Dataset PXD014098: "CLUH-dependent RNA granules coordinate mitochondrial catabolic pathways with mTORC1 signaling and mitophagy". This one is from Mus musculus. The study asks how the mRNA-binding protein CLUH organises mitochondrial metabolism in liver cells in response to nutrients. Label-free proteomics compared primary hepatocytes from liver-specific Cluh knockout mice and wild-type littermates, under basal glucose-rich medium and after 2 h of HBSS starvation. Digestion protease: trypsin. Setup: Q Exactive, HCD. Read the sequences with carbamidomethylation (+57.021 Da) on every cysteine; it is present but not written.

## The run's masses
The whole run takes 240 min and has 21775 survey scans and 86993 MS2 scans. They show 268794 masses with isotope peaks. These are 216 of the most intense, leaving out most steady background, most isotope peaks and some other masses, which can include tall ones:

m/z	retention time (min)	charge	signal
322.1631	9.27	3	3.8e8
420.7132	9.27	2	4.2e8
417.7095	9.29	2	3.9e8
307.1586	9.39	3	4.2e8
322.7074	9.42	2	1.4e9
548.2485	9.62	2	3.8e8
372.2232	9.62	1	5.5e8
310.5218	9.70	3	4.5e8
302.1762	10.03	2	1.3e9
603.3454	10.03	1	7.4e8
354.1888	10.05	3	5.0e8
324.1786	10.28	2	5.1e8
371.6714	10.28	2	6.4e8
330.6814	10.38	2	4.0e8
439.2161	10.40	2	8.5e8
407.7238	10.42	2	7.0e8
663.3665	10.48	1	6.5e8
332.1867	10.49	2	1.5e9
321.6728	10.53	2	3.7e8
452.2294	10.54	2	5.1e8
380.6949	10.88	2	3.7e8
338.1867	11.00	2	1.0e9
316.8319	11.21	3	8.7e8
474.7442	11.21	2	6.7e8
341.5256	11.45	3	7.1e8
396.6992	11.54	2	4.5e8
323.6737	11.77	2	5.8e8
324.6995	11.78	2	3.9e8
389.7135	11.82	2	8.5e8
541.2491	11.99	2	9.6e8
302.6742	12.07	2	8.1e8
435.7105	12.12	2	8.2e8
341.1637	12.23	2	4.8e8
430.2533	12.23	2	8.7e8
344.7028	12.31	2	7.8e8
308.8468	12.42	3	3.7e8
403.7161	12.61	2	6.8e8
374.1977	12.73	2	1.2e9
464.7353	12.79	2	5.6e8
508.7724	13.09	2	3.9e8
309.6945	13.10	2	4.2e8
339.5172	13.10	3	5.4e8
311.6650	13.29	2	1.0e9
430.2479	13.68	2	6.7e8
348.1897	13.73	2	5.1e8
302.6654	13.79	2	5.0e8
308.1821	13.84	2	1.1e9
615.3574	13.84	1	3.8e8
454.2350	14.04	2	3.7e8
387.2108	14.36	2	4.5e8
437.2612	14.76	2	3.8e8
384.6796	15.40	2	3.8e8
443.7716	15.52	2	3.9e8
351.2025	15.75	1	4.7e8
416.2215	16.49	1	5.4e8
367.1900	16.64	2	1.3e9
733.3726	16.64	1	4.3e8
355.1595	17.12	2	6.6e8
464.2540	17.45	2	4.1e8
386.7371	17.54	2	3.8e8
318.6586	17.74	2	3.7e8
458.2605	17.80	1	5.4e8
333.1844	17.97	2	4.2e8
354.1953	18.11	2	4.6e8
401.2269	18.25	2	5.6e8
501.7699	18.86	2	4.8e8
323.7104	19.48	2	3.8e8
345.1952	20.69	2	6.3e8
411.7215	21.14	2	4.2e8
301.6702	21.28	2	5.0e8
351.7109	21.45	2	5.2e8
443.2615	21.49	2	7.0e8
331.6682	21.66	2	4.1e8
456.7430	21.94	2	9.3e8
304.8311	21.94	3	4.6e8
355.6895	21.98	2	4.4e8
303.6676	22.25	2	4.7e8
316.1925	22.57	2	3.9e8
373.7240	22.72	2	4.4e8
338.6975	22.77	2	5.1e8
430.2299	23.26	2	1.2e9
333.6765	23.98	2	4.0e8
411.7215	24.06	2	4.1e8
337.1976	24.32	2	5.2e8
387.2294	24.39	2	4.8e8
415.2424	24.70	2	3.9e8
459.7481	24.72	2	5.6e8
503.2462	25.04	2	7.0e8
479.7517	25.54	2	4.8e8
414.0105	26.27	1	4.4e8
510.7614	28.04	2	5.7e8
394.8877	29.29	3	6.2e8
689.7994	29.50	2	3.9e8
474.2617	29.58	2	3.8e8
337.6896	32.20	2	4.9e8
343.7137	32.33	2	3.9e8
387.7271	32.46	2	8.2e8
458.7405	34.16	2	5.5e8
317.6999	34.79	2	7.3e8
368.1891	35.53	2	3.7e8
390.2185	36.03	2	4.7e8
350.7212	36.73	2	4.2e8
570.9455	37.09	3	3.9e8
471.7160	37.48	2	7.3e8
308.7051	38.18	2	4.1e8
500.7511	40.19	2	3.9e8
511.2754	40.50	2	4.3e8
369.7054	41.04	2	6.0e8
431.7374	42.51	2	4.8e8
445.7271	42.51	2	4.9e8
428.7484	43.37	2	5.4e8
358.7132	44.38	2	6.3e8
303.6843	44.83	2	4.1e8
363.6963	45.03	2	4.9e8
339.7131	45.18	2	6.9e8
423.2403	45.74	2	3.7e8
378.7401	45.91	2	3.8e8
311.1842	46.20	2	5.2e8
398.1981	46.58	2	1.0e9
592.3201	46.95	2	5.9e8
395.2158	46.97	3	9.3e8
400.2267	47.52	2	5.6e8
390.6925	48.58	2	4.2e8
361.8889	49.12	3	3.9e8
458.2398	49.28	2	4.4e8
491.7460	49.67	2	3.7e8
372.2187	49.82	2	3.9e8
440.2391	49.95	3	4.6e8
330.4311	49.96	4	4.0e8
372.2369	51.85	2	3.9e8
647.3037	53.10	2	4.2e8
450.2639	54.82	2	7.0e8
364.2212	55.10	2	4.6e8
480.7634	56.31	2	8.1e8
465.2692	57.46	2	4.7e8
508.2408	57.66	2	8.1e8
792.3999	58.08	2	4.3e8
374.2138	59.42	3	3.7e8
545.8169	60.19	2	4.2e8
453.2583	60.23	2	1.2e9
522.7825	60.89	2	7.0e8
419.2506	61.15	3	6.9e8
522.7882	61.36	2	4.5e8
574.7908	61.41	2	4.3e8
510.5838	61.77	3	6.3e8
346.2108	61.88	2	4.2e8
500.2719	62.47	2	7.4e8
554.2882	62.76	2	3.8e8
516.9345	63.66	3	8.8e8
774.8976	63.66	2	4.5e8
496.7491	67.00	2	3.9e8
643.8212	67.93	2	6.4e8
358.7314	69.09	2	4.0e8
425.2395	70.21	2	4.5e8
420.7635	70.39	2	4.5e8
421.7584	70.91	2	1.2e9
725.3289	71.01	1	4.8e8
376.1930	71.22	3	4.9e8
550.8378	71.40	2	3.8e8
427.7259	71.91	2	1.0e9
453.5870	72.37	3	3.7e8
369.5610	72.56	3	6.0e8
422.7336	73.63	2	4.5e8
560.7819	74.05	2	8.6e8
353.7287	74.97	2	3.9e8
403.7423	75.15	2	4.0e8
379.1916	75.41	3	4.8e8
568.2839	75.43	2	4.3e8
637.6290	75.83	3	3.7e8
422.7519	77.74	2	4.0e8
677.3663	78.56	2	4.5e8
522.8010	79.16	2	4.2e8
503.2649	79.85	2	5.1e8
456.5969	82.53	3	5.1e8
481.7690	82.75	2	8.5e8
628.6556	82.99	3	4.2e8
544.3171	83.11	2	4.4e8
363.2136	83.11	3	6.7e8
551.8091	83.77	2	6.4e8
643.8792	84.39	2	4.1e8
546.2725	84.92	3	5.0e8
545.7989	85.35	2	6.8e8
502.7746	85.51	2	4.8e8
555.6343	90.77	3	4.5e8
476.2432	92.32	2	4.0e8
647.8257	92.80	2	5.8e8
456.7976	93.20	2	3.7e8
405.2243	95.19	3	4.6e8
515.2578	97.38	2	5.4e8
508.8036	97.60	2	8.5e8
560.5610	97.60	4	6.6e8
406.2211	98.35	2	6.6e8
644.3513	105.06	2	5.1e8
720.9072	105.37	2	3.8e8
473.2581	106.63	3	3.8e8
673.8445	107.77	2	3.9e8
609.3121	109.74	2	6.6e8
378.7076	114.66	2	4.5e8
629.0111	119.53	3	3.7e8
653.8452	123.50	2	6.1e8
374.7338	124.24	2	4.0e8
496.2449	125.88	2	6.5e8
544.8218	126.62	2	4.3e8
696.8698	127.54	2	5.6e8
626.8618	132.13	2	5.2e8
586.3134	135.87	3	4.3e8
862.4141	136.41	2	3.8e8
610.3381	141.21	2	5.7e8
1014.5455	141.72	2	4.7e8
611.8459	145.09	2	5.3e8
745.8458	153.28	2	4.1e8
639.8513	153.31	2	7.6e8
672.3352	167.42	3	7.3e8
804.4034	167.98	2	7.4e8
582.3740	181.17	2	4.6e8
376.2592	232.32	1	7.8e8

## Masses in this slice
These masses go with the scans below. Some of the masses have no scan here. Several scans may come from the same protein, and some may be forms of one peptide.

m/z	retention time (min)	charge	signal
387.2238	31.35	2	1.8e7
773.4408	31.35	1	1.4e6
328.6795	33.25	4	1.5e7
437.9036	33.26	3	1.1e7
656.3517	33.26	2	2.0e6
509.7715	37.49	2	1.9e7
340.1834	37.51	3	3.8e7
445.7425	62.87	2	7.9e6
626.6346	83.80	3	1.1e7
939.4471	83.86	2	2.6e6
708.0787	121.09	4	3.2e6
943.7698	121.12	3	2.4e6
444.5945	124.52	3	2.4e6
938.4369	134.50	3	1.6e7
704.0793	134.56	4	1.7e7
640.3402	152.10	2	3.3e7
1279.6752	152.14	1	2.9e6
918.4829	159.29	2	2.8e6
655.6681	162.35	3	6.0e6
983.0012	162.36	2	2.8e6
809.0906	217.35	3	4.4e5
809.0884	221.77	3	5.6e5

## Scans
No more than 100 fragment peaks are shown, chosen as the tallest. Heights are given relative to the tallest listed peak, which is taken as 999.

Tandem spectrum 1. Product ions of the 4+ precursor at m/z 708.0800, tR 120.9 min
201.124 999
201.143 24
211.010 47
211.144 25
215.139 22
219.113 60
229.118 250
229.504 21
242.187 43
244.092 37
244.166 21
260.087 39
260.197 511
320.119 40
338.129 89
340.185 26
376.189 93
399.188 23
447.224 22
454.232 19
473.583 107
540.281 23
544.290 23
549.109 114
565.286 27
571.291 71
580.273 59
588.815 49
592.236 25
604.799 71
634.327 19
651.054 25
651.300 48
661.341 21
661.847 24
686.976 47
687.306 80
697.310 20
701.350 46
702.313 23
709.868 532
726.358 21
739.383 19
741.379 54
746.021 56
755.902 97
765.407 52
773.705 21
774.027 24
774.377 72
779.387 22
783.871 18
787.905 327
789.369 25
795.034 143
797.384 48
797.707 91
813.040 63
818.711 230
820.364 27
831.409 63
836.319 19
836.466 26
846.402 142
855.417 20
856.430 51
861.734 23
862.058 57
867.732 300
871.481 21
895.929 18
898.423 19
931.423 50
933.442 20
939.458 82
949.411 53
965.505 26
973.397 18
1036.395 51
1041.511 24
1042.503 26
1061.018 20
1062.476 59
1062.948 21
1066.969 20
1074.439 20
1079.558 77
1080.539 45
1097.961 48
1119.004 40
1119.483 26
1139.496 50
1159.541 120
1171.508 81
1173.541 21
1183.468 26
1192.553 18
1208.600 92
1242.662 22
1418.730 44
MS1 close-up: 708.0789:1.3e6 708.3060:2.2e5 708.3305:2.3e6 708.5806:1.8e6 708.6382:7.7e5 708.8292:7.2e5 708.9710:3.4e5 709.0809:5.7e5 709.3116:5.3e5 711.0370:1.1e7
Candidate: DIFAM(+15.99)DDKSENEPIENEAARYDLK
Confidence: 99%
From: Succinate--CoA ligase [GDP-forming] subunit beta, mitochondrial (Suclg2, Q9Z2I8)
Annotation: 201.124 [a2], 211.144 [int. PI], 219.113 [int. FA], 229.118 [b2], 242.187 [y2-H2O], 244.092 [int. EN], 260.197 [y2], 340.185 [int. EPI], 376.189 [b3], 447.224 [b4], 454.232 [int. NEPI], 473.583 [y12+++], 540.281 [y9++], 604.799 [y10++], 651.054 [y22++++], 651.300 [y22++++ iso1], 661.341 [y11++], 661.847 [y11++ iso1], 701.350 [y12-NH3++], 709.868 [y12++], 746.021 [y19+++], 774.377 [y13++], 795.034 [y20+++], 818.711 [y21+++], 831.409 [y14++], 836.466 [y7], 867.732 [y22+++], 895.929 [y15++], 939.458 [y16++], 965.505 [y8], 1061.018 [y18++], 1079.558 [y9], 1208.600 [y10], 1418.730 [y12]

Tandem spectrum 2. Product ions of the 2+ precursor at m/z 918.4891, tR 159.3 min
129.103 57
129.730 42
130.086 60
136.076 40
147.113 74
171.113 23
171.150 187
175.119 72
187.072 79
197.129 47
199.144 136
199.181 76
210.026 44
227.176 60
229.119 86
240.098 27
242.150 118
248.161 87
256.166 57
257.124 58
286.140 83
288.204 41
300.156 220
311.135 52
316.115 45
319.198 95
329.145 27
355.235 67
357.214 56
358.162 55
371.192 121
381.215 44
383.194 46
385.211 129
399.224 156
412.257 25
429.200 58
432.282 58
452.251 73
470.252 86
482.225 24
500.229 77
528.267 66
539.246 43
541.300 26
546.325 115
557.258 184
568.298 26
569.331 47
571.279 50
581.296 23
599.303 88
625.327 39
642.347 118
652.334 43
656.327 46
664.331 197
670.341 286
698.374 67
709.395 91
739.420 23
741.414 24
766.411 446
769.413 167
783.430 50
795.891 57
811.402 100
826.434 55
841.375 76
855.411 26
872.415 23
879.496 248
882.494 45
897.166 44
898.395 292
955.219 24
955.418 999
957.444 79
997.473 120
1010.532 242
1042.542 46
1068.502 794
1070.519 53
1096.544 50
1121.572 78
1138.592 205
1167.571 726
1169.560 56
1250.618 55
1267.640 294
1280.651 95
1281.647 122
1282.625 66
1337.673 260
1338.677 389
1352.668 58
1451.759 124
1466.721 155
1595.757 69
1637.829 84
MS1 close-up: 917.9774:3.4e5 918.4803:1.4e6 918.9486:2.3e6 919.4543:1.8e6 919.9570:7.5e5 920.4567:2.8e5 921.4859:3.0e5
Candidate: VVGELAQ(+0.98)QMIGYNLATK
Confidence: 90%
From: Succinate--CoA ligase [GDP-forming] subunit beta, mitochondrial (Suclg2, Q9Z2I8)
Annotation: 129.103 [y1-H2O], 130.086 [y1-NH3], 136.076 [Imm-Y], 147.113 [y1], 171.150 [a2], 199.144 [b2], 248.161 [y2], 256.166 [b3], 286.140 [int. VGE], 300.156 [int. GEL], 319.198 [y3], 329.145 [int. AQ(+0.98)Q], 357.214 [a4], 371.192 [int. GELA], 385.211 [b4], 399.224 [int. VGEL], 432.282 [y4], 546.325 [y5], 569.331 [b6], 698.374 [b7], 709.395 [y6], 766.411 [y7], 826.434 [b8], 879.496 [y8], 1010.532 [y9], 1121.572 [y10-NH3], 1138.592 [y10], 1250.618 [y11-NH3], 1267.640 [y11], 1338.677 [y12], 1451.759 [y13], 1637.829 [y15]

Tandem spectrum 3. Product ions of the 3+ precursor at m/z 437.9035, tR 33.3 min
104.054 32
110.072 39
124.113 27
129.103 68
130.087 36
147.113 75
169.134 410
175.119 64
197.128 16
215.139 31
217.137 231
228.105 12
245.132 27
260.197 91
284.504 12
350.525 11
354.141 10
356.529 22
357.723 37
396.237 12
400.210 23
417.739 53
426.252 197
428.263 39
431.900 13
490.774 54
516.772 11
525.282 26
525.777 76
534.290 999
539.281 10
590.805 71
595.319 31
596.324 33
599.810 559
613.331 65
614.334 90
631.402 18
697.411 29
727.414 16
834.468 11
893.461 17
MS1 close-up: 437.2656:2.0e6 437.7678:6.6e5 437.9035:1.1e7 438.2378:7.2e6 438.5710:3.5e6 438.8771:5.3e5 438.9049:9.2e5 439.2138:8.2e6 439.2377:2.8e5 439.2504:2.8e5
Candidate: LMSEHGVRVQR
Confidence: 99%
From: Succinate--CoA ligase [GDP-forming] subunit beta, mitochondrial (Suclg2, Q9Z2I8)
Annotation: 104.054 [Imm-M], 110.072 [Imm-H], 175.119 [y1], 217.137 [a2], 245.132 [b2], 354.141 [int. SEH], 356.529 [y9+++], 357.723 [y6++], 400.210 [y10+++], 417.739 [y7-NH3++], 426.252 [y7++], 431.900 [prec-H2O+++], 490.774 [y8++], 525.282 [y9-H2O++], 525.777 [y9-NH3++], 534.290 [y9++], 590.805 [y10-H2O++], 599.810 [y10++], 697.411 [y6-NH3], 834.468 [y7-NH3]

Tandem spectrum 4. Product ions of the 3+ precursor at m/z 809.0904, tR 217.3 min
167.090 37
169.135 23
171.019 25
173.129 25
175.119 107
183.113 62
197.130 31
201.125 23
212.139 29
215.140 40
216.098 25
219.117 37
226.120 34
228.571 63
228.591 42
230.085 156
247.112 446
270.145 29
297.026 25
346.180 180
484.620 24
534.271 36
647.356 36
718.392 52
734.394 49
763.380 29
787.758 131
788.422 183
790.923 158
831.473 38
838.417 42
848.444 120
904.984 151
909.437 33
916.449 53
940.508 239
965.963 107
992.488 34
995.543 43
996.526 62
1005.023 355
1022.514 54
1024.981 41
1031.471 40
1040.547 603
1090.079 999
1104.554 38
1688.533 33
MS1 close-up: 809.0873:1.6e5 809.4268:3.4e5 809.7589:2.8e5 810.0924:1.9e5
Candidate: VM(+15.99)VAEALDISRETYLAILMDR
Confidence: 99%
From: Succinate--CoA ligase [GDP-forming] subunit beta, mitochondrial (Suclg2, Q9Z2I8)
Annotation: 173.129 [int. IS-CO], 175.119 [y1], 183.113 [b2-CH4SO], 201.125 [int. IS], 219.117 [a2], 247.112 [b2], 346.180 [b3], 534.271 [y4], 647.356 [y5], 718.392 [y6], 734.394 [y12++], 787.758 [prec-CH4SO+++], 790.923 [y13++], 831.473 [y7], 848.444 [y14++], 904.984 [y15++], 940.508 [y16++], 1005.023 [y17++], 1040.547 [y18++], 1090.079 [y19++]

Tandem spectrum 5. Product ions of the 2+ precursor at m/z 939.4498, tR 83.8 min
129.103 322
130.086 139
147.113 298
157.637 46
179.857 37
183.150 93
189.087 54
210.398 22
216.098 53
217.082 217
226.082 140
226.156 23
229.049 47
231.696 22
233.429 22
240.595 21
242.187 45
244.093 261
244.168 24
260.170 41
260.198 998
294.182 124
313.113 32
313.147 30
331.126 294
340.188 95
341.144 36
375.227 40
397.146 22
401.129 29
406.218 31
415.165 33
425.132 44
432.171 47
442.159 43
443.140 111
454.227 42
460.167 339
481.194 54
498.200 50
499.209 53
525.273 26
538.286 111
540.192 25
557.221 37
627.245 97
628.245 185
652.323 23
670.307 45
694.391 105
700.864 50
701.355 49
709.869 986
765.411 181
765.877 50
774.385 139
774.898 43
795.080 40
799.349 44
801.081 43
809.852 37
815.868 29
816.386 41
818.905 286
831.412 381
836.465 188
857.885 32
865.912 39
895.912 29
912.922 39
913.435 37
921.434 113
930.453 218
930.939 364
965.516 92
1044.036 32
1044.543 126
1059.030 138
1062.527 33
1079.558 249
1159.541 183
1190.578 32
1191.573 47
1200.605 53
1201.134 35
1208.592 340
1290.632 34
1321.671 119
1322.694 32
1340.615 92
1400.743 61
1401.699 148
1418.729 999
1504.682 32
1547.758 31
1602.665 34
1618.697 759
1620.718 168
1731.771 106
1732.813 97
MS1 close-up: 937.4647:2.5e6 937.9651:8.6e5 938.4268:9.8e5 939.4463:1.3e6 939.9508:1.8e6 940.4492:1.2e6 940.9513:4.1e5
Against scan 1, this peptide measures about 951.41 Da lighter. Recurring here: that scan's y7, y8, y9, y10, y12, y12++, y13++ and y14++.
Candidate: SENEPIENEAARYDLK
Confidence: 99%
From: Succinate--CoA ligase [GDP-forming] subunit beta, mitochondrial (Suclg2, Q9Z2I8)
Annotation: 129.103 [y1-H2O], 130.086 [y1-NH3], 147.113 [y1], 189.087 [a2], 216.098 [int. EN-CO], 217.082 [b2], 226.082 [int. EN-H2O], 242.187 [y2-H2O], 244.093 [int. EN], 260.198 [y2], 313.113 [b3-H2O], 331.126 [b3], 340.188 [int. EPI], 341.144 [int. NEP], 375.227 [y3], 432.171 [a4], 442.159 [b4-H2O], 443.140 [b4-NH3], 454.227 [int. NEPI], 460.167 [b4], 538.286 [y4], 540.192 [b5-NH3], 557.221 [b5], 670.307 [b6], 694.391 [y5], 700.864 [y12-H2O++], 701.355 [y12-NH3++], 709.869 [y12++], 765.877 [y13-NH3++], 774.385 [y13++], 799.349 [b7], 809.852 [b14++], 831.412 [y14++], 836.465 [y7], 857.885 [b15-NH3++], 930.453 [prec-H2O++], 930.939 [prec-NH3++], 965.516 [y8], 1062.527 [y9-NH3], 1079.558 [y9], 1190.578 [y10-H2O], 1191.573 [y10-NH3], 1208.592 [y10], 1321.671 [y11], 1340.615 [b12], 1401.699 [y12-NH3], 1418.729 [y12], 1547.758 [y13], 1618.697 [b14], 1731.771 [b15]

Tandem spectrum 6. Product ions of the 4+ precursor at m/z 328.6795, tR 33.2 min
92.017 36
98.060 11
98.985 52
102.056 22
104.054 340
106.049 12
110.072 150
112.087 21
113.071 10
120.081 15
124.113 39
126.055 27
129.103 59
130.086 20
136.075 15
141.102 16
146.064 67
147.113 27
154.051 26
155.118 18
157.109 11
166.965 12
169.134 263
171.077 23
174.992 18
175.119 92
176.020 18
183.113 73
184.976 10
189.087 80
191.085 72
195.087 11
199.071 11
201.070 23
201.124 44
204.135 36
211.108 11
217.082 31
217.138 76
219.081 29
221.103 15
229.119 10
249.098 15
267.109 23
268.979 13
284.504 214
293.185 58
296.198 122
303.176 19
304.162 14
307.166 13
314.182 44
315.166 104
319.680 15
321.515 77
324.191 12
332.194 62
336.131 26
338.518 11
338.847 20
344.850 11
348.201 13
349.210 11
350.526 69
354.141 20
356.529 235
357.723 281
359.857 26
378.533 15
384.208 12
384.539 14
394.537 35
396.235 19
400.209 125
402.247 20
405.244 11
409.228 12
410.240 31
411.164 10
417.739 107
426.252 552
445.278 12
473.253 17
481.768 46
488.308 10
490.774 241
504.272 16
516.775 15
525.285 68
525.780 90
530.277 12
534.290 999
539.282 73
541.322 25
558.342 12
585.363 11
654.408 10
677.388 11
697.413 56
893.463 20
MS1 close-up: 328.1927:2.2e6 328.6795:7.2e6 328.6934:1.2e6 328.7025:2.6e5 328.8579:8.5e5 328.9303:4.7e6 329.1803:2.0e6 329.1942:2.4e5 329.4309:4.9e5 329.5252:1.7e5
Same neutral mass as scan 3, at another charge and at about the same time. Recurring here: that scan's y1, y6++, y7++, y8++, y9++, y9+++ and y10+++.
Candidate: LMSEHGVRVQR
Confidence: 99%
From: Succinate--CoA ligase [GDP-forming] subunit beta, mitochondrial (Suclg2, Q9Z2I8)
Annotation: 102.056 [Imm-E], 104.054 [Imm-M], 110.072 [Imm-H], 112.087 [Imm-R-NH3], 157.109 [y1-H2O], 175.119 [y1], 189.087 [int. SE-CO], 191.085 [int. MS-CO], 195.087 [int. HG], 199.071 [int. SE-H2O], 201.070 [int. MS-H2O], 217.082 [int. SE], 217.138 [a2], 219.081 [int. MS], 249.098 [int. EH-H2O], 267.109 [int. EH], 284.504 [y7+++], 303.176 [y2], 336.131 [int. SEH-H2O], 349.210 [y6-NH3++], 354.141 [int. SEH], 356.529 [y9+++], 357.723 [y6++], 400.209 [y10+++], 402.247 [y3], 411.164 [int. SEHG], 417.739 [y7-NH3++], 426.252 [y7++], 481.768 [y8-H2O++], 490.774 [y8++], 525.285 [y9-H2O++], 525.780 [y9-NH3++], 534.290 [y9++], 541.322 [y4-NH3], 697.413 [y6-NH3]

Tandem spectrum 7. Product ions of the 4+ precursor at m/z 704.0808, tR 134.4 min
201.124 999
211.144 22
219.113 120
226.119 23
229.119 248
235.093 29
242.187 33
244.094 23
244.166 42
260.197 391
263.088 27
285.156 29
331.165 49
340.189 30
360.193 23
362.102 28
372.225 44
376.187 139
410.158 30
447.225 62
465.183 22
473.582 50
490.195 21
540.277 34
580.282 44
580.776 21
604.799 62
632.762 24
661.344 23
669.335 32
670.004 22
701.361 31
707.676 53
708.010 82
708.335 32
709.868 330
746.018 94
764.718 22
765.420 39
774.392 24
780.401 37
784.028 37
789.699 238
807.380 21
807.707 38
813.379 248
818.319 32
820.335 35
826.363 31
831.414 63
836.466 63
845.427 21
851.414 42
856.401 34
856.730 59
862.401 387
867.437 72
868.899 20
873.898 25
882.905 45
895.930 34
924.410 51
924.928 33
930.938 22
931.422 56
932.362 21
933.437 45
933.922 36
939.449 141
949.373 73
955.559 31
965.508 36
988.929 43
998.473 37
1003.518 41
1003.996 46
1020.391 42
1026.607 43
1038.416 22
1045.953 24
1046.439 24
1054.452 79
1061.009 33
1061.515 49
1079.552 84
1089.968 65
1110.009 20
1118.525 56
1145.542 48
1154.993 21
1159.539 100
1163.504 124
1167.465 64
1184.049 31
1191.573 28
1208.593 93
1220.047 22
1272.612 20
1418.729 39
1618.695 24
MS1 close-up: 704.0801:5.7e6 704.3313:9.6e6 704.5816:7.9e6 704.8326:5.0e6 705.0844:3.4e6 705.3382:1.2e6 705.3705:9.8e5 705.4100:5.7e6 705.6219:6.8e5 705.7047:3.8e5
Compared with scan 1, this peptide measures about 16.00 Da lighter. Recurring here: scan 1's y12++, y12+++, y13++, y14++, y15++, y16++, y18++ and y19+++. Shifted by that mass, divided by the ion's charge: that scan's y20+++ to 789.699, y21+++ to 813.379, y22+++ to 862.401.
Candidate: DIFAMDDKSENEPIENEAARYDLK
Confidence: 99%
From: Succinate--CoA ligase [GDP-forming] subunit beta, mitochondrial (Suclg2, Q9Z2I8)
Annotation: 201.124 [a2], 211.144 [int. PI], 219.113 [int. FA], 229.119 [b2], 242.187 [y2-H2O], 244.094 [int. EN], 260.197 [y2], 331.165 [int. DKS], 340.189 [int. EPI], 362.102 [int. MDD], 376.187 [b3], 447.225 [b4], 465.183 [int. FAMD], 473.582 [y12+++], 490.195 [int. MDDK], 540.277 [y9++], 604.799 [y10++], 661.344 [y11++], 669.335 [y17+++], 701.361 [y12-NH3++], 707.676 [y18+++], 708.010 [y18+++ iso1], 709.868 [y12++], 746.018 [y19+++], 765.420 [y6], 774.392 [y13++], 789.699 [y20+++], 813.379 [y21+++], 831.414 [y14++], 836.466 [y7], 862.401 [y22+++], 895.930 [y15++], 930.938 [y16-NH3++], 939.449 [y16++], 965.508 [y8], 1061.009 [y18++], 1061.515 [y18++ iso1], 1079.552 [y9], 1110.009 [y19-NH3++], 1118.525 [y19++], 1184.049 [y20++], 1191.573 [y10-NH3], 1208.593 [y10], 1220.047 [b21++], 1418.729 [y12]

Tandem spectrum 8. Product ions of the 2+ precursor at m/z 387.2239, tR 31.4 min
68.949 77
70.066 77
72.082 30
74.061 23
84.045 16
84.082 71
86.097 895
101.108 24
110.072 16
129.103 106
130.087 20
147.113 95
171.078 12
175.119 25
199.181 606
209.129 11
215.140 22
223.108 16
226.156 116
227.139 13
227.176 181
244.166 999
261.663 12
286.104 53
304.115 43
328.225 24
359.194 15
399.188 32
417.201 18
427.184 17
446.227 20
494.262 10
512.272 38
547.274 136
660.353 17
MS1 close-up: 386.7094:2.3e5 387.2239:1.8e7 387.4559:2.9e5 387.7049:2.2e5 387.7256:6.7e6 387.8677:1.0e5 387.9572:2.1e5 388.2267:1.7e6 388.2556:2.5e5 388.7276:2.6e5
Candidate: LLTSDPK
Confidence: 99%
From: Succinate--CoA ligase [GDP-forming] subunit beta, mitochondrial (Suclg2, Q9Z2I8)
Annotation: 70.066 [Imm-P], 74.061 [Imm-T], 84.082 [Imm-K-NH3], 86.097 [Imm-L/I], 101.108 [Imm-K], 129.103 [y1-H2O], 130.087 [y1-NH3], 147.113 [y1], 199.181 [a2], 215.140 [int. LT], 226.156 [y2-H2O], 227.139 [y2-NH3], 227.176 [b2], 244.166 [y2], 286.104 [int. TSD-H2O], 304.115 [int. TSD], 328.225 [b3], 359.194 [y3], 417.201 [int. LTSD], 446.227 [y4], 512.272 [b5-H2O], 547.274 [y5], 660.353 [y6]

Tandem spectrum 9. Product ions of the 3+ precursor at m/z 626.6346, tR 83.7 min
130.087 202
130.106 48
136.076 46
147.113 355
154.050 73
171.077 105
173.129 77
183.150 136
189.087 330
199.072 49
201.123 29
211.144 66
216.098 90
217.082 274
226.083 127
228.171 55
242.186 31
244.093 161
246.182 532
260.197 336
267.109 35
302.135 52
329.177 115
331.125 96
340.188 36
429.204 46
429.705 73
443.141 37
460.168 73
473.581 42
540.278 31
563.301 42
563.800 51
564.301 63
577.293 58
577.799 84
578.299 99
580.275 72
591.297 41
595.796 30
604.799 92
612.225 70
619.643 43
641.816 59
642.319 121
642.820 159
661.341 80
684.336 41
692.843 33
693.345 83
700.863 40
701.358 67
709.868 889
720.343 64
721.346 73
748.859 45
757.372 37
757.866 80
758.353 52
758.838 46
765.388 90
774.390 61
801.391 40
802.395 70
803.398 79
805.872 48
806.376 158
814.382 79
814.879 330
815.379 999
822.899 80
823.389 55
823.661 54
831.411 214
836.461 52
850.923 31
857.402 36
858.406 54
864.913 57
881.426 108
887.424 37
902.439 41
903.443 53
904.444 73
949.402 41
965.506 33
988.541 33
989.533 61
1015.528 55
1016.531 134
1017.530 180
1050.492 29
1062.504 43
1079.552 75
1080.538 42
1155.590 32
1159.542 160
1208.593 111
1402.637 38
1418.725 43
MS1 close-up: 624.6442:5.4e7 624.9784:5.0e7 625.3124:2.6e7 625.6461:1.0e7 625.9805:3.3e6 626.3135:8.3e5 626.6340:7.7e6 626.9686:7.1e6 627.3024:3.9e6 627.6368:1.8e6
Same neutral mass as scan 5, in a different charge state and at about the same time. Shared peaks include that scan's y7, y8, y9, y10, y12, y12++, y13++ and y14++.
Candidate: SENEPIENEAARYDLK
Confidence: 99%
From: Succinate--CoA ligase [GDP-forming] subunit beta, mitochondrial (Suclg2, Q9Z2I8)
Annotation: 130.087 [y1-NH3], 136.076 [Imm-Y], 147.113 [y1], 189.087 [a2], 199.072 [b2-H2O], 217.082 [b2], 242.186 [y2-H2O], 260.197 [y2], 331.125 [b3], 340.188 [int. EPI], 443.141 [b4-NH3], 460.168 [b4], 540.278 [y9++], 595.796 [y10-H2O++], 604.799 [y10++], 661.341 [y11++], 700.863 [y12-H2O++], 701.358 [y12-NH3++], 709.868 [y12++], 765.388 [y13-H2O++], 774.390 [y13++], 822.899 [y14-NH3++], 831.411 [y14++], 836.461 [y7], 887.424 [y15-NH3++], 965.506 [y8], 1079.552 [y9], 1208.593 [y10], 1418.725 [y12]

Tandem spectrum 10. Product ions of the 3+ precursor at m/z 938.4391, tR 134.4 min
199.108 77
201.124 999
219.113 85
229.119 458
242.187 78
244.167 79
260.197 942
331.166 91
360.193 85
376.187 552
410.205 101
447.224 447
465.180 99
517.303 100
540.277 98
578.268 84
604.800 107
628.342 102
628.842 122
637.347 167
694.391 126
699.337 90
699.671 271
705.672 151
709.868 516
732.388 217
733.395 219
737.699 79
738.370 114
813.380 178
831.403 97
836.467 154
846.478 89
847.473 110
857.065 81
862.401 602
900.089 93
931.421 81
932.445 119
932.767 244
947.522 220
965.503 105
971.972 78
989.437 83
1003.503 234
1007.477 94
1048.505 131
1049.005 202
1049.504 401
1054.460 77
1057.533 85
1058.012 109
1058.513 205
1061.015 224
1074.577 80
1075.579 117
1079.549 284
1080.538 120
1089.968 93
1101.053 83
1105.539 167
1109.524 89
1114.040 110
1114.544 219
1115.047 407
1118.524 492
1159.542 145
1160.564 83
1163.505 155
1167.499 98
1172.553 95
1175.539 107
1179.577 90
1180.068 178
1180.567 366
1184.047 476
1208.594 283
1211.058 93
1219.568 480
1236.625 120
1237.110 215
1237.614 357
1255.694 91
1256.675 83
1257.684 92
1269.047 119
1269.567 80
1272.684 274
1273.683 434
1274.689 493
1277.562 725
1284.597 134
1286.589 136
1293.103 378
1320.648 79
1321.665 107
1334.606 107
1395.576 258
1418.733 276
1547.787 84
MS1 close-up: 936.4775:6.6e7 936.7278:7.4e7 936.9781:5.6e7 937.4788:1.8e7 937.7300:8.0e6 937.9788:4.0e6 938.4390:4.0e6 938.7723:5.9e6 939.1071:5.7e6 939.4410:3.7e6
The same neutral mass as scan 7, in a different charge state and at about the same time. The peaks in common include scan 7's y12, y12++, y14++, y18++, y19++, y20++, y21+++ and y22+++.
Candidate: DIFAMDDKSENEPIENEAARYDLK
Confidence: 99%
From: Succinate--CoA ligase [GDP-forming] subunit beta, mitochondrial (Suclg2, Q9Z2I8)
Annotation: 201.124 [a2], 219.113 [int. FA], 229.119 [b2], 242.187 [y2-H2O], 260.197 [y2], 376.187 [b3], 447.224 [b4], 465.180 [int. FAMD], 540.277 [y9++], 578.268 [b5], 604.800 [y10++], 694.391 [y5], 709.868 [y12++], 813.380 [y21+++], 831.403 [y14++], 836.467 [y7], 862.401 [y22+++], 932.445 [prec-H2O+++], 932.767 [prec-NH3+++], 965.503 [y8], 989.437 [b17++], 1003.503 [y17++], 1061.015 [y18++], 1079.549 [y9], 1109.524 [y19-H2O++], 1118.524 [y19++], 1175.539 [y20-NH3++], 1184.047 [y20++], 1208.594 [y10], 1219.568 [y21++], 1269.047 [b22-NH3++], 1277.562 [b22++], 1284.597 [y22-NH3++], 1293.103 [y22++], 1321.665 [y11], 1395.576 [b12], 1418.733 [y12], 1547.787 [y13]

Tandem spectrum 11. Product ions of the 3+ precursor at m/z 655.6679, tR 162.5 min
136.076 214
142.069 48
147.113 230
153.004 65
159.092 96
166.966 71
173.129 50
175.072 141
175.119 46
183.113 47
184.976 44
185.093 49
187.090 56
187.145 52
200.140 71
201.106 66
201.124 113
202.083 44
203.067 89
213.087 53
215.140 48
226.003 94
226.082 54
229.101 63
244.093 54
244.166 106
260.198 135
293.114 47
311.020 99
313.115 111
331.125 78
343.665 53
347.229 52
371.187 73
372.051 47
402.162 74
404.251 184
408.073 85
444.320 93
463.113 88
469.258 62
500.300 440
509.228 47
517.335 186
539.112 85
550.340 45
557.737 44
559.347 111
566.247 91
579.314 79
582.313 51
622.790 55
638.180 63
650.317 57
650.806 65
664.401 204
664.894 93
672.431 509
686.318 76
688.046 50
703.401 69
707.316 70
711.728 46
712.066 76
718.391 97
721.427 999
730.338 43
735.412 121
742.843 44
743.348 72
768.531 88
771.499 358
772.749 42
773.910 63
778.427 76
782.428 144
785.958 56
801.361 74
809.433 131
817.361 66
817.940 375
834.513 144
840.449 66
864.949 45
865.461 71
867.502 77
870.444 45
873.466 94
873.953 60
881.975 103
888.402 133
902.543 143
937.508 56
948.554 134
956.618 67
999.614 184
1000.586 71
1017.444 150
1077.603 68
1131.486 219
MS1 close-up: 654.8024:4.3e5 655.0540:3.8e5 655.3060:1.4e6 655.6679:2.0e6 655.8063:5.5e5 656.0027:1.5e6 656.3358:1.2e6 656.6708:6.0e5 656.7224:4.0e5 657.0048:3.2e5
Candidate: DSQAQRMAENLGFLGSLK
Confidence: 99%
From: Succinate--CoA ligase [GDP-forming] subunit beta, mitochondrial (Suclg2, Q9Z2I8)
Annotation: 147.113 [y1], 173.129 [int. SL-CO], 175.072 [a2], 183.113 [int. SL-H2O], 201.124 [int. SL], 203.067 [b2], 226.082 [int. EN-H2O], 244.093 [int. EN], 260.198 [y2], 313.115 [b3-H2O], 331.125 [b3], 343.665 [b6++], 347.229 [y3], 402.162 [b4], 404.251 [y4], 509.228 [b9++], 517.335 [y5], 557.737 [b10-NH3++], 566.247 [b10++], 622.790 [b11++], 664.401 [y6], 686.318 [b6], 718.391 [y13++], 721.427 [y7], 773.910 [y14-NH3++], 782.428 [y14++], 809.433 [y15-NH3++], 817.361 [b7], 817.940 [y15++], 834.513 [y8], 881.975 [y16++], 888.402 [b8], 948.554 [y9], 1017.444 [b9], 1077.603 [y10], 1131.486 [b10]

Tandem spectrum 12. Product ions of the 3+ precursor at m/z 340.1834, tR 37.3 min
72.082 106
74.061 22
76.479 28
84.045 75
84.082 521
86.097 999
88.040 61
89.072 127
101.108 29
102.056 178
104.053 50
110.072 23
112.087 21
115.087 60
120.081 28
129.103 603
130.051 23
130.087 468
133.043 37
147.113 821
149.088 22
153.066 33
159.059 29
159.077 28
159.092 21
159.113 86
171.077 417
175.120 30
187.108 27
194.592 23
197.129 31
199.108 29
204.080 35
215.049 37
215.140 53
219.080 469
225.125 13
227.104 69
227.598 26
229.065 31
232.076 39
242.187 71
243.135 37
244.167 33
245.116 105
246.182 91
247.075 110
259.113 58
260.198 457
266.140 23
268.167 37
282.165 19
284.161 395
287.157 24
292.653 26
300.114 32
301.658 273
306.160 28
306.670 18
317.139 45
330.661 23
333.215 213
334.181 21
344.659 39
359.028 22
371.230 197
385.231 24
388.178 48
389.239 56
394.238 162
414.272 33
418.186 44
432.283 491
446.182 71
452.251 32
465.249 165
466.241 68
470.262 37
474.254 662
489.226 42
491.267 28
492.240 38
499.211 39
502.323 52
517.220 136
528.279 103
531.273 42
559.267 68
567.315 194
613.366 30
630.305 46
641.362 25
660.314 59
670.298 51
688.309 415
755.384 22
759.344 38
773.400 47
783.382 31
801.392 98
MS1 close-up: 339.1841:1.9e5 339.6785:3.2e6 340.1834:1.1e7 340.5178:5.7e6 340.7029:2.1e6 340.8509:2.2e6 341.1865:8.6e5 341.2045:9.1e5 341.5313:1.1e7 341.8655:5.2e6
Candidate: ACRELELK
Confidence: 99%
From: Succinate--CoA ligase [GDP-forming] subunit beta, mitochondrial (Suclg2, Q9Z2I8)
Annotation: 74.061 [y1++], 84.045 [Imm-E-H2O], 84.082 [Imm-K-NH3], 86.097 [Imm-L/I], 101.108 [Imm-K], 102.056 [Imm-E], 112.087 [Imm-R-NH3], 129.103 [y1-H2O], 130.087 [y1-NH3], 133.043 [Imm-C(cam)], 147.113 [y1], 194.592 [b3++], 204.080 [a2], 232.076 [b2], 242.187 [y2-H2O], 259.113 [b4++], 260.198 [y2], 334.181 [prec-H2O+++], 371.230 [y3-H2O], 385.231 [y6-H2O++], 388.178 [b3], 389.239 [y3], 394.238 [y6++], 446.182 [int. CRE], 465.249 [y7-H2O++], 474.254 [y7++], 489.226 [a4], 499.211 [b4-H2O], 502.323 [y4], 517.220 [b4], 528.279 [int. RELE], 559.267 [int. CREL], 630.305 [b5], 759.344 [b6]

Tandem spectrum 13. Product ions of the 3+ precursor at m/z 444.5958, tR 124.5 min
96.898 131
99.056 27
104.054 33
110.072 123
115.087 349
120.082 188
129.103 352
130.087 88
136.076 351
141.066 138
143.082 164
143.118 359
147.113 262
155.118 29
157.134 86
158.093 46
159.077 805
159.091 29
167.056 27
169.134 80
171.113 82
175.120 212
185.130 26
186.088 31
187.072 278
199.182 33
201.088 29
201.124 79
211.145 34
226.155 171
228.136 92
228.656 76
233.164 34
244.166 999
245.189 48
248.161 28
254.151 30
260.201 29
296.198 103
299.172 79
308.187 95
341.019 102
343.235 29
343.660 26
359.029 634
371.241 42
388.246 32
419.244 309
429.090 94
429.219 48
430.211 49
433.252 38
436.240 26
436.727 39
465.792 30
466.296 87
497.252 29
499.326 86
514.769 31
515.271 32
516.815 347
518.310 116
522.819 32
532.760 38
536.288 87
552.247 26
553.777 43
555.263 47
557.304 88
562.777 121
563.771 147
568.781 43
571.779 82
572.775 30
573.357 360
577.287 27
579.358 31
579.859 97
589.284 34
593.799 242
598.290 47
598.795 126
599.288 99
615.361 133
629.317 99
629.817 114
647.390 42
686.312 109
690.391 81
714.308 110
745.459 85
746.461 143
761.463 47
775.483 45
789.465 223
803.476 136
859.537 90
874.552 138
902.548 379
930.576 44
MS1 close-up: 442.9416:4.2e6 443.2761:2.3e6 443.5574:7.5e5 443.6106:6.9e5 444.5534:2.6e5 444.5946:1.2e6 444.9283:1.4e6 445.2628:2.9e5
Candidate: DALTRIYGVVPK
Confidence: 99%
From: Ribonuclease T2-B (Rnaset2b, C0HKG6)
Annotation: 129.103 [y1-H2O], 130.087 [y1-NH3], 136.076 [Imm-Y], 147.113 [y1], 159.077 [a2], 187.072 [b2], 226.155 [y2-H2O], 244.166 [y2], 296.198 [int. VVP], 343.235 [y3], 371.241 [int. LTR], 466.296 [y8++], 499.326 [y5], 516.815 [y9++], 557.304 [b5], 573.357 [y10++]

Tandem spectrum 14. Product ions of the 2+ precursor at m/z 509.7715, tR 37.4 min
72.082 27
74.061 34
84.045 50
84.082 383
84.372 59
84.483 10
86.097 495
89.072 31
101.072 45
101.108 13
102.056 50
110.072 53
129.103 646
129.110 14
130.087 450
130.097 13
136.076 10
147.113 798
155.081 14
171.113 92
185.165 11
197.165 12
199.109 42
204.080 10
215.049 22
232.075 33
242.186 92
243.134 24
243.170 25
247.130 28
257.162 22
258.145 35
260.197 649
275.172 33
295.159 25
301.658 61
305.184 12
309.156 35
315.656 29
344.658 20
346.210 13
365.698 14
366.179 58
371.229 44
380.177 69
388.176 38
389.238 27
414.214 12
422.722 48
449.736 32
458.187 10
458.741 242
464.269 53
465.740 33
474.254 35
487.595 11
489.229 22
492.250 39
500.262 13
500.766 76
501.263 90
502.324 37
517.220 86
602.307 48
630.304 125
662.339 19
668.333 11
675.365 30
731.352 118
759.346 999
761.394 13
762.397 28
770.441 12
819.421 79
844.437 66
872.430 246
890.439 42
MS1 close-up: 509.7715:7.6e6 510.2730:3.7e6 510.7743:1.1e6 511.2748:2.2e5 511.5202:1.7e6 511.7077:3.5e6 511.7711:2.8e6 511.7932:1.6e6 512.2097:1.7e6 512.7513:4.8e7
Same neutral mass as scan 12, in a different charge state and at about the same time. Recurring here: scan 12's b4, b5, b6, y1, y2, y3, y4 and y7++.
Candidate: ACRELELK
Confidence: 99%
From: Succinate--CoA ligase [GDP-forming] subunit beta, mitochondrial (Suclg2, Q9Z2I8)
Annotation: 84.045 [Imm-E-H2O], 84.082 [Imm-K-NH3], 86.097 [Imm-L/I], 101.108 [Imm-K], 102.056 [Imm-E], 129.103 [y1-H2O], 130.087 [y1-NH3], 147.113 [y1], 204.080 [a2], 232.075 [b2], 242.186 [y2-H2O], 243.134 [int. EL], 243.170 [y2-NH3], 260.197 [y2], 315.656 [b5++], 371.229 [y3-H2O], 380.177 [b6++], 388.176 [b3], 389.238 [y3], 465.740 [y7-NH3++], 474.254 [y7++], 500.766 [prec-H2O++], 501.263 [prec-NH3++], 502.324 [y4], 517.220 [b4], 602.307 [a5], 630.304 [b5], 731.352 [a6], 759.346 [b6], 770.441 [y6-NH3], 844.437 [a7], 872.430 [b7]

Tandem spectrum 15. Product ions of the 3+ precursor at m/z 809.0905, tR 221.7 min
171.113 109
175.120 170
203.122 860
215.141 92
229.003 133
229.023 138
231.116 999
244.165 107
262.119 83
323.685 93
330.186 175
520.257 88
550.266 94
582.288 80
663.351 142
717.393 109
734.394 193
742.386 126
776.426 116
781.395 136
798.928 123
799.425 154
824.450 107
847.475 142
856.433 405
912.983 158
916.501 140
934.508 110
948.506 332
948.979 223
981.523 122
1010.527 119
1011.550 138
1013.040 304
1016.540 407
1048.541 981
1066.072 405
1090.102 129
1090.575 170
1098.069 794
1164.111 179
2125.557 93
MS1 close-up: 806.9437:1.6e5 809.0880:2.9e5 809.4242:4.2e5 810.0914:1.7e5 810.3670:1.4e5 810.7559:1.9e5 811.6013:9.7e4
Candidate: VMVAEALDISRETYLAILM(+15.99)DR
Confidence: 99%
From: Succinate--CoA ligase [GDP-forming] subunit beta, mitochondrial (Suclg2, Q9Z2I8)
Annotation: 171.113 [int. VA], 175.120 [y1], 203.122 [a2], 231.116 [b2], 330.186 [b3], 550.266 [y4], 663.351 [y5], 734.394 [y6], 742.386 [y12++], 798.928 [y13++], 799.425 [y13++ iso1], 847.475 [y7], 856.433 [y14++], 912.983 [y15++], 916.501 [y16-CH4SO++], 948.506 [y16++], 1010.527 [y8], 1016.540 [y18-CH4SO++], 1048.541 [y18++], 1066.072 [y19-CH4SO++], 1098.069 [y19++]

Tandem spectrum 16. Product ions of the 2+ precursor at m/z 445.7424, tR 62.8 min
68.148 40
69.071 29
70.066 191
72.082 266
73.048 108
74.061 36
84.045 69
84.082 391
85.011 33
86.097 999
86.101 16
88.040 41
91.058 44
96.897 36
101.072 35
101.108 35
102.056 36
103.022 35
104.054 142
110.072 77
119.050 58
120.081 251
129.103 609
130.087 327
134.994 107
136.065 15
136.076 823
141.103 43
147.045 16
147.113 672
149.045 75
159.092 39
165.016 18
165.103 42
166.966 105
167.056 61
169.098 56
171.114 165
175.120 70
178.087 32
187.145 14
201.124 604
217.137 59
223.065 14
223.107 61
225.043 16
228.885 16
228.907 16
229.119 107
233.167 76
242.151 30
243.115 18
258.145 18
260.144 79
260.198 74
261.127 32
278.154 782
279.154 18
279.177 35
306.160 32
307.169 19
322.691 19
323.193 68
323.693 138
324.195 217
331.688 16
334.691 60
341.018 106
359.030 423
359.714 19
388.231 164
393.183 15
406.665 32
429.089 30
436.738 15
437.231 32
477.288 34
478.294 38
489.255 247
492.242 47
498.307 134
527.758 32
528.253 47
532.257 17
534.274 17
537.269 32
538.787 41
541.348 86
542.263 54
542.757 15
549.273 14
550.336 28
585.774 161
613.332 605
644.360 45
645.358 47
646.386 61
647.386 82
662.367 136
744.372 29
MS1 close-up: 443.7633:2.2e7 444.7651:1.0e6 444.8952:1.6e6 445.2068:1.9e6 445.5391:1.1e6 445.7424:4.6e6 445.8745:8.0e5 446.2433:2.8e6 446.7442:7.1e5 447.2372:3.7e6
Candidate: DLLRDMK
Confidence: 99%
From: Ribonuclease T2-B (Rnaset2b, C0HKG6)
Annotation: 84.082 [Imm-K-NH3], 86.097 [Imm-L/I], 88.040 [a1], 101.108 [Imm-K], 104.054 [Imm-M], 129.103 [y1-H2O], 130.087 [y1-NH3], 147.113 [y1], 201.124 [a2], 229.119 [b2], 260.144 [y2-H2O], 261.127 [y2-NH3], 278.154 [y2], 307.169 [b5++], 324.195 [b3-H2O], 331.688 [y5++], 388.231 [y6++], 393.183 [y3], 436.738 [prec-H2O++], 437.231 [prec-NH3++], 498.307 [b4], 532.257 [y4-NH3], 613.332 [b5], 644.360 [y5-H2O], 662.367 [y5], 744.372 [b6]

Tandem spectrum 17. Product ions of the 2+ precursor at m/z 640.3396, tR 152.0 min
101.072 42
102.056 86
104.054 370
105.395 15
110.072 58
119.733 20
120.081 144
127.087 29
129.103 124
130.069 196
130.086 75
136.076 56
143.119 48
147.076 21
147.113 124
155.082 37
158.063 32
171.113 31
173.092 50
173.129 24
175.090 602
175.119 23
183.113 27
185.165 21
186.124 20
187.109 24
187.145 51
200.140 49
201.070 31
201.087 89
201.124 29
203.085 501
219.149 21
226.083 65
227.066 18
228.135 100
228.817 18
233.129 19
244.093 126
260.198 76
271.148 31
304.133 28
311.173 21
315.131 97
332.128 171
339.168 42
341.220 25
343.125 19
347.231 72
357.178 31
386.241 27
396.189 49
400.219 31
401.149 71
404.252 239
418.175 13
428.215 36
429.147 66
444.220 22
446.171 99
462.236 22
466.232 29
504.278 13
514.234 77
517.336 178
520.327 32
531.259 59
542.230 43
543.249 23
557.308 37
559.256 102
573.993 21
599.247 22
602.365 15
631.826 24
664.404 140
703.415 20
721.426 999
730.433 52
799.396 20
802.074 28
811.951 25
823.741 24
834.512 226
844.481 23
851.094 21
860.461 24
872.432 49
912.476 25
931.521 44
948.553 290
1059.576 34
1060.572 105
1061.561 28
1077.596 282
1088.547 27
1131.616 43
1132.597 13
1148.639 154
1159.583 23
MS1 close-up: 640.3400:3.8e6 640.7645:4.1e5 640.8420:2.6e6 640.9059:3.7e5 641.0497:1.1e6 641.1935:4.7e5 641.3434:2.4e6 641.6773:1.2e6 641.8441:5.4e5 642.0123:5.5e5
Against scan 11, this peptide measures about 685.32 Da lighter. Recurring here: that scan's y3, y4, y5, y6, y7, y8, y9 and y10. Shifted by that mass: scan 11's b8 to 203.085 (b2 here), b9 to 332.128 (b3 here), b10 to 446.171 (b4 here).
Candidate: MAENLGFLGSLK
Confidence: 99%
From: Succinate--CoA ligase [GDP-forming] subunit beta, mitochondrial (Suclg2, Q9Z2I8)
Annotation: 102.056 [Imm-E], 104.054 [Imm-M], 120.081 [Imm-F], 129.103 [y1-H2O], 130.086 [y1-NH3], 143.119 [int. LG-CO], 147.113 [y1], 171.113 [int. LG], 173.092 [int. AE-CO], 173.129 [int. SL-CO], 175.090 [a2], 183.113 [int. SL-H2O], 200.140 [int. NL-CO], 201.087 [int. AE], 201.124 [int. SL], 203.085 [b2], 226.083 [int. EN-H2O], 228.135 [int. NL], 244.093 [int. EN], 260.198 [y2], 304.133 [a3], 315.131 [int. AEN], 332.128 [b3], 339.168 [int. ENL-H2O], 347.231 [y3], 357.178 [int. ENL], 386.241 [y4-H2O], 404.252 [y4], 418.175 [a4], 428.215 [int. AENL], 429.147 [b4-NH3], 446.171 [b4], 517.336 [y5], 531.259 [a5], 542.230 [b5-NH3], 559.256 [b5], 599.247 [b6-NH3], 631.826 [prec-NH3++], 664.404 [y6], 703.415 [y7-H2O], 721.426 [y7], 834.512 [y8], 931.521 [y9-NH3], 948.553 [y9], 1059.576 [y10-H2O], 1060.572 [y10-NH3], 1077.596 [y10], 1131.616 [y11-NH3], 1148.639 [y11]

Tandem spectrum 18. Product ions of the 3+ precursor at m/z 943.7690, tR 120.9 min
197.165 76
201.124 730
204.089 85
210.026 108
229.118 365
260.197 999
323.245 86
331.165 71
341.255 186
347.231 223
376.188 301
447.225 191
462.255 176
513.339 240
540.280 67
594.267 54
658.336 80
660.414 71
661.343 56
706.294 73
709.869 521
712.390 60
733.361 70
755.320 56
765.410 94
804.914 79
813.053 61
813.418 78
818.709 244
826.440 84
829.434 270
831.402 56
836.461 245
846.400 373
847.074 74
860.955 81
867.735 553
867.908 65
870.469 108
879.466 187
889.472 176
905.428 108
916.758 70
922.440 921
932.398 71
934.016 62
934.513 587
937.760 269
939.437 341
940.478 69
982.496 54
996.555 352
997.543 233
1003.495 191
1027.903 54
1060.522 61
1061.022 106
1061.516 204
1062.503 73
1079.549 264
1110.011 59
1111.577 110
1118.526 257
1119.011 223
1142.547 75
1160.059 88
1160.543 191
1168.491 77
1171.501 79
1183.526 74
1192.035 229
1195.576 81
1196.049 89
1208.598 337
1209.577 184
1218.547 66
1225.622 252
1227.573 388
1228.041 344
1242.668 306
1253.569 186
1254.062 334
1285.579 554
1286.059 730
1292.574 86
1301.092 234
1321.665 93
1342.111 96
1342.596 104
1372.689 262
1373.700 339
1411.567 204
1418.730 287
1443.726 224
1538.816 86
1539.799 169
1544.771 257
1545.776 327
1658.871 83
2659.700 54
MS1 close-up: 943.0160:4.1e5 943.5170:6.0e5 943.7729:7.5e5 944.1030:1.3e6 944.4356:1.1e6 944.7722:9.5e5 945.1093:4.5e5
The same neutral mass as scan 1, in a different charge state and at about the same time. Recurring here: scan 1's y11++, y12, y12++, y14++, y16++, y18++, y21+++ and y22+++.
Candidate: DIFAM(+15.99)DDKSENEPIENEAARYDLK
Confidence: 99%
From: Succinate--CoA ligase [GDP-forming] subunit beta, mitochondrial (Suclg2, Q9Z2I8)
Annotation: 201.124 [a2], 229.118 [b2], 260.197 [y2], 376.188 [b3], 447.225 [b4], 540.280 [y9++], 594.267 [b5], 661.343 [y11++], 706.294 [b12++], 709.869 [y12++], 818.709 [y21+++], 831.402 [y14++], 836.461 [y7], 867.735 [y22+++], 905.428 [y23+++], 922.440 [prec-CH4SO+++], 937.760 [prec-H2O+++], 939.437 [y16++], 1003.495 [y17++], 1061.022 [y18++], 1061.516 [y18++ iso1], 1079.549 [y9], 1110.011 [y19-NH3++], 1118.526 [y19++], 1168.491 [b10], 1183.526 [y20-NH3++], 1192.035 [y20++], 1208.598 [y10], 1218.547 [y21-H2O++], 1227.573 [y21++], 1228.041 [b21++], 1292.574 [y22-NH3++], 1301.092 [y22++], 1321.665 [y11], 1342.111 [b23++], 1411.567 [b12], 1418.730 [y12]
Looks chimeric with: KVITAFNDGLNHLDSLK/2 at m/z 943.01, with 341.255 [b3], 347.231 [y3], 462.255 [y4], 513.339 [b5], 660.414 [b6], 826.440 [y7], 996.555 [y9], 1111.577 [y10], 1225.622 [y11], 1372.689 [y12], 1443.726 [y13], 1544.771 [y14]

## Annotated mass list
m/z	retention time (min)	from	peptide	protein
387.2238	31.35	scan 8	LLTSDPK	Suclg2
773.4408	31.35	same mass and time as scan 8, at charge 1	LLTSDPK	Suclg2
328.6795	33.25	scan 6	LMSEHGVRVQR	Suclg2
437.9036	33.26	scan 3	LMSEHGVRVQR	Suclg2
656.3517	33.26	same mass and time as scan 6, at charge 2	LMSEHGVRVQR	Suclg2
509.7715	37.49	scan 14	ACRELELK	Suclg2
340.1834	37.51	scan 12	ACRELELK	Suclg2
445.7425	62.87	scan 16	DLLRDMK	Rnaset2b
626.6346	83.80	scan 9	SENEPIENEAARYDLK	Suclg2
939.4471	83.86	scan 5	SENEPIENEAARYDLK	Suclg2
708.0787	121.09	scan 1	DIFAM(+15.99)DDKSENEPIENEAARYDLK	Suclg2
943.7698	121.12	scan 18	DIFAM(+15.99)DDKSENEPIENEAARYDLK	Suclg2
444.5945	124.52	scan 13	DALTRIYGVVPK	Rnaset2b
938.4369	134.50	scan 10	DIFAMDDKSENEPIENEAARYDLK	Suclg2
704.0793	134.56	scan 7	DIFAMDDKSENEPIENEAARYDLK	Suclg2
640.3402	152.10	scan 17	MAENLGFLGSLK	Suclg2
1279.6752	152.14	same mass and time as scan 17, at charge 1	MAENLGFLGSLK	Suclg2
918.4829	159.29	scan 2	VVGELAQ(+0.98)QMIGYNLATK	Suclg2
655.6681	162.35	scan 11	DSQAQRMAENLGFLGSLK	Suclg2
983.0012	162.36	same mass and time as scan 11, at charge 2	DSQAQRMAENLGFLGSLK	Suclg2
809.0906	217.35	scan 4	VM(+15.99)VAEALDISRETYLAILMDR	Suclg2
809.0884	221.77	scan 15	VMVAEALDISRETYLAILM(+15.99)DR	Suclg2

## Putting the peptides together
- Scans 1, 2, 3, 4, 5, 6, 7, 8, 9, 10, 11, 12, 14, 15, 17 and 18: 9 peptides of Succinate--CoA ligase [GDP-forming] subunit beta, mitochondrial (Suclg2, Q9Z2I8). These scans cover residues 49-59, 113-129, 141-161, 202-219, 273-296, 349-355 and 380-387 of its 433 residues.
- Scans 13 and 16: 2 peptides of Ribonuclease T2-B (Rnaset2b, C0HKG6). These scans cover residues 92-98 and 174-185 of its 259 residues.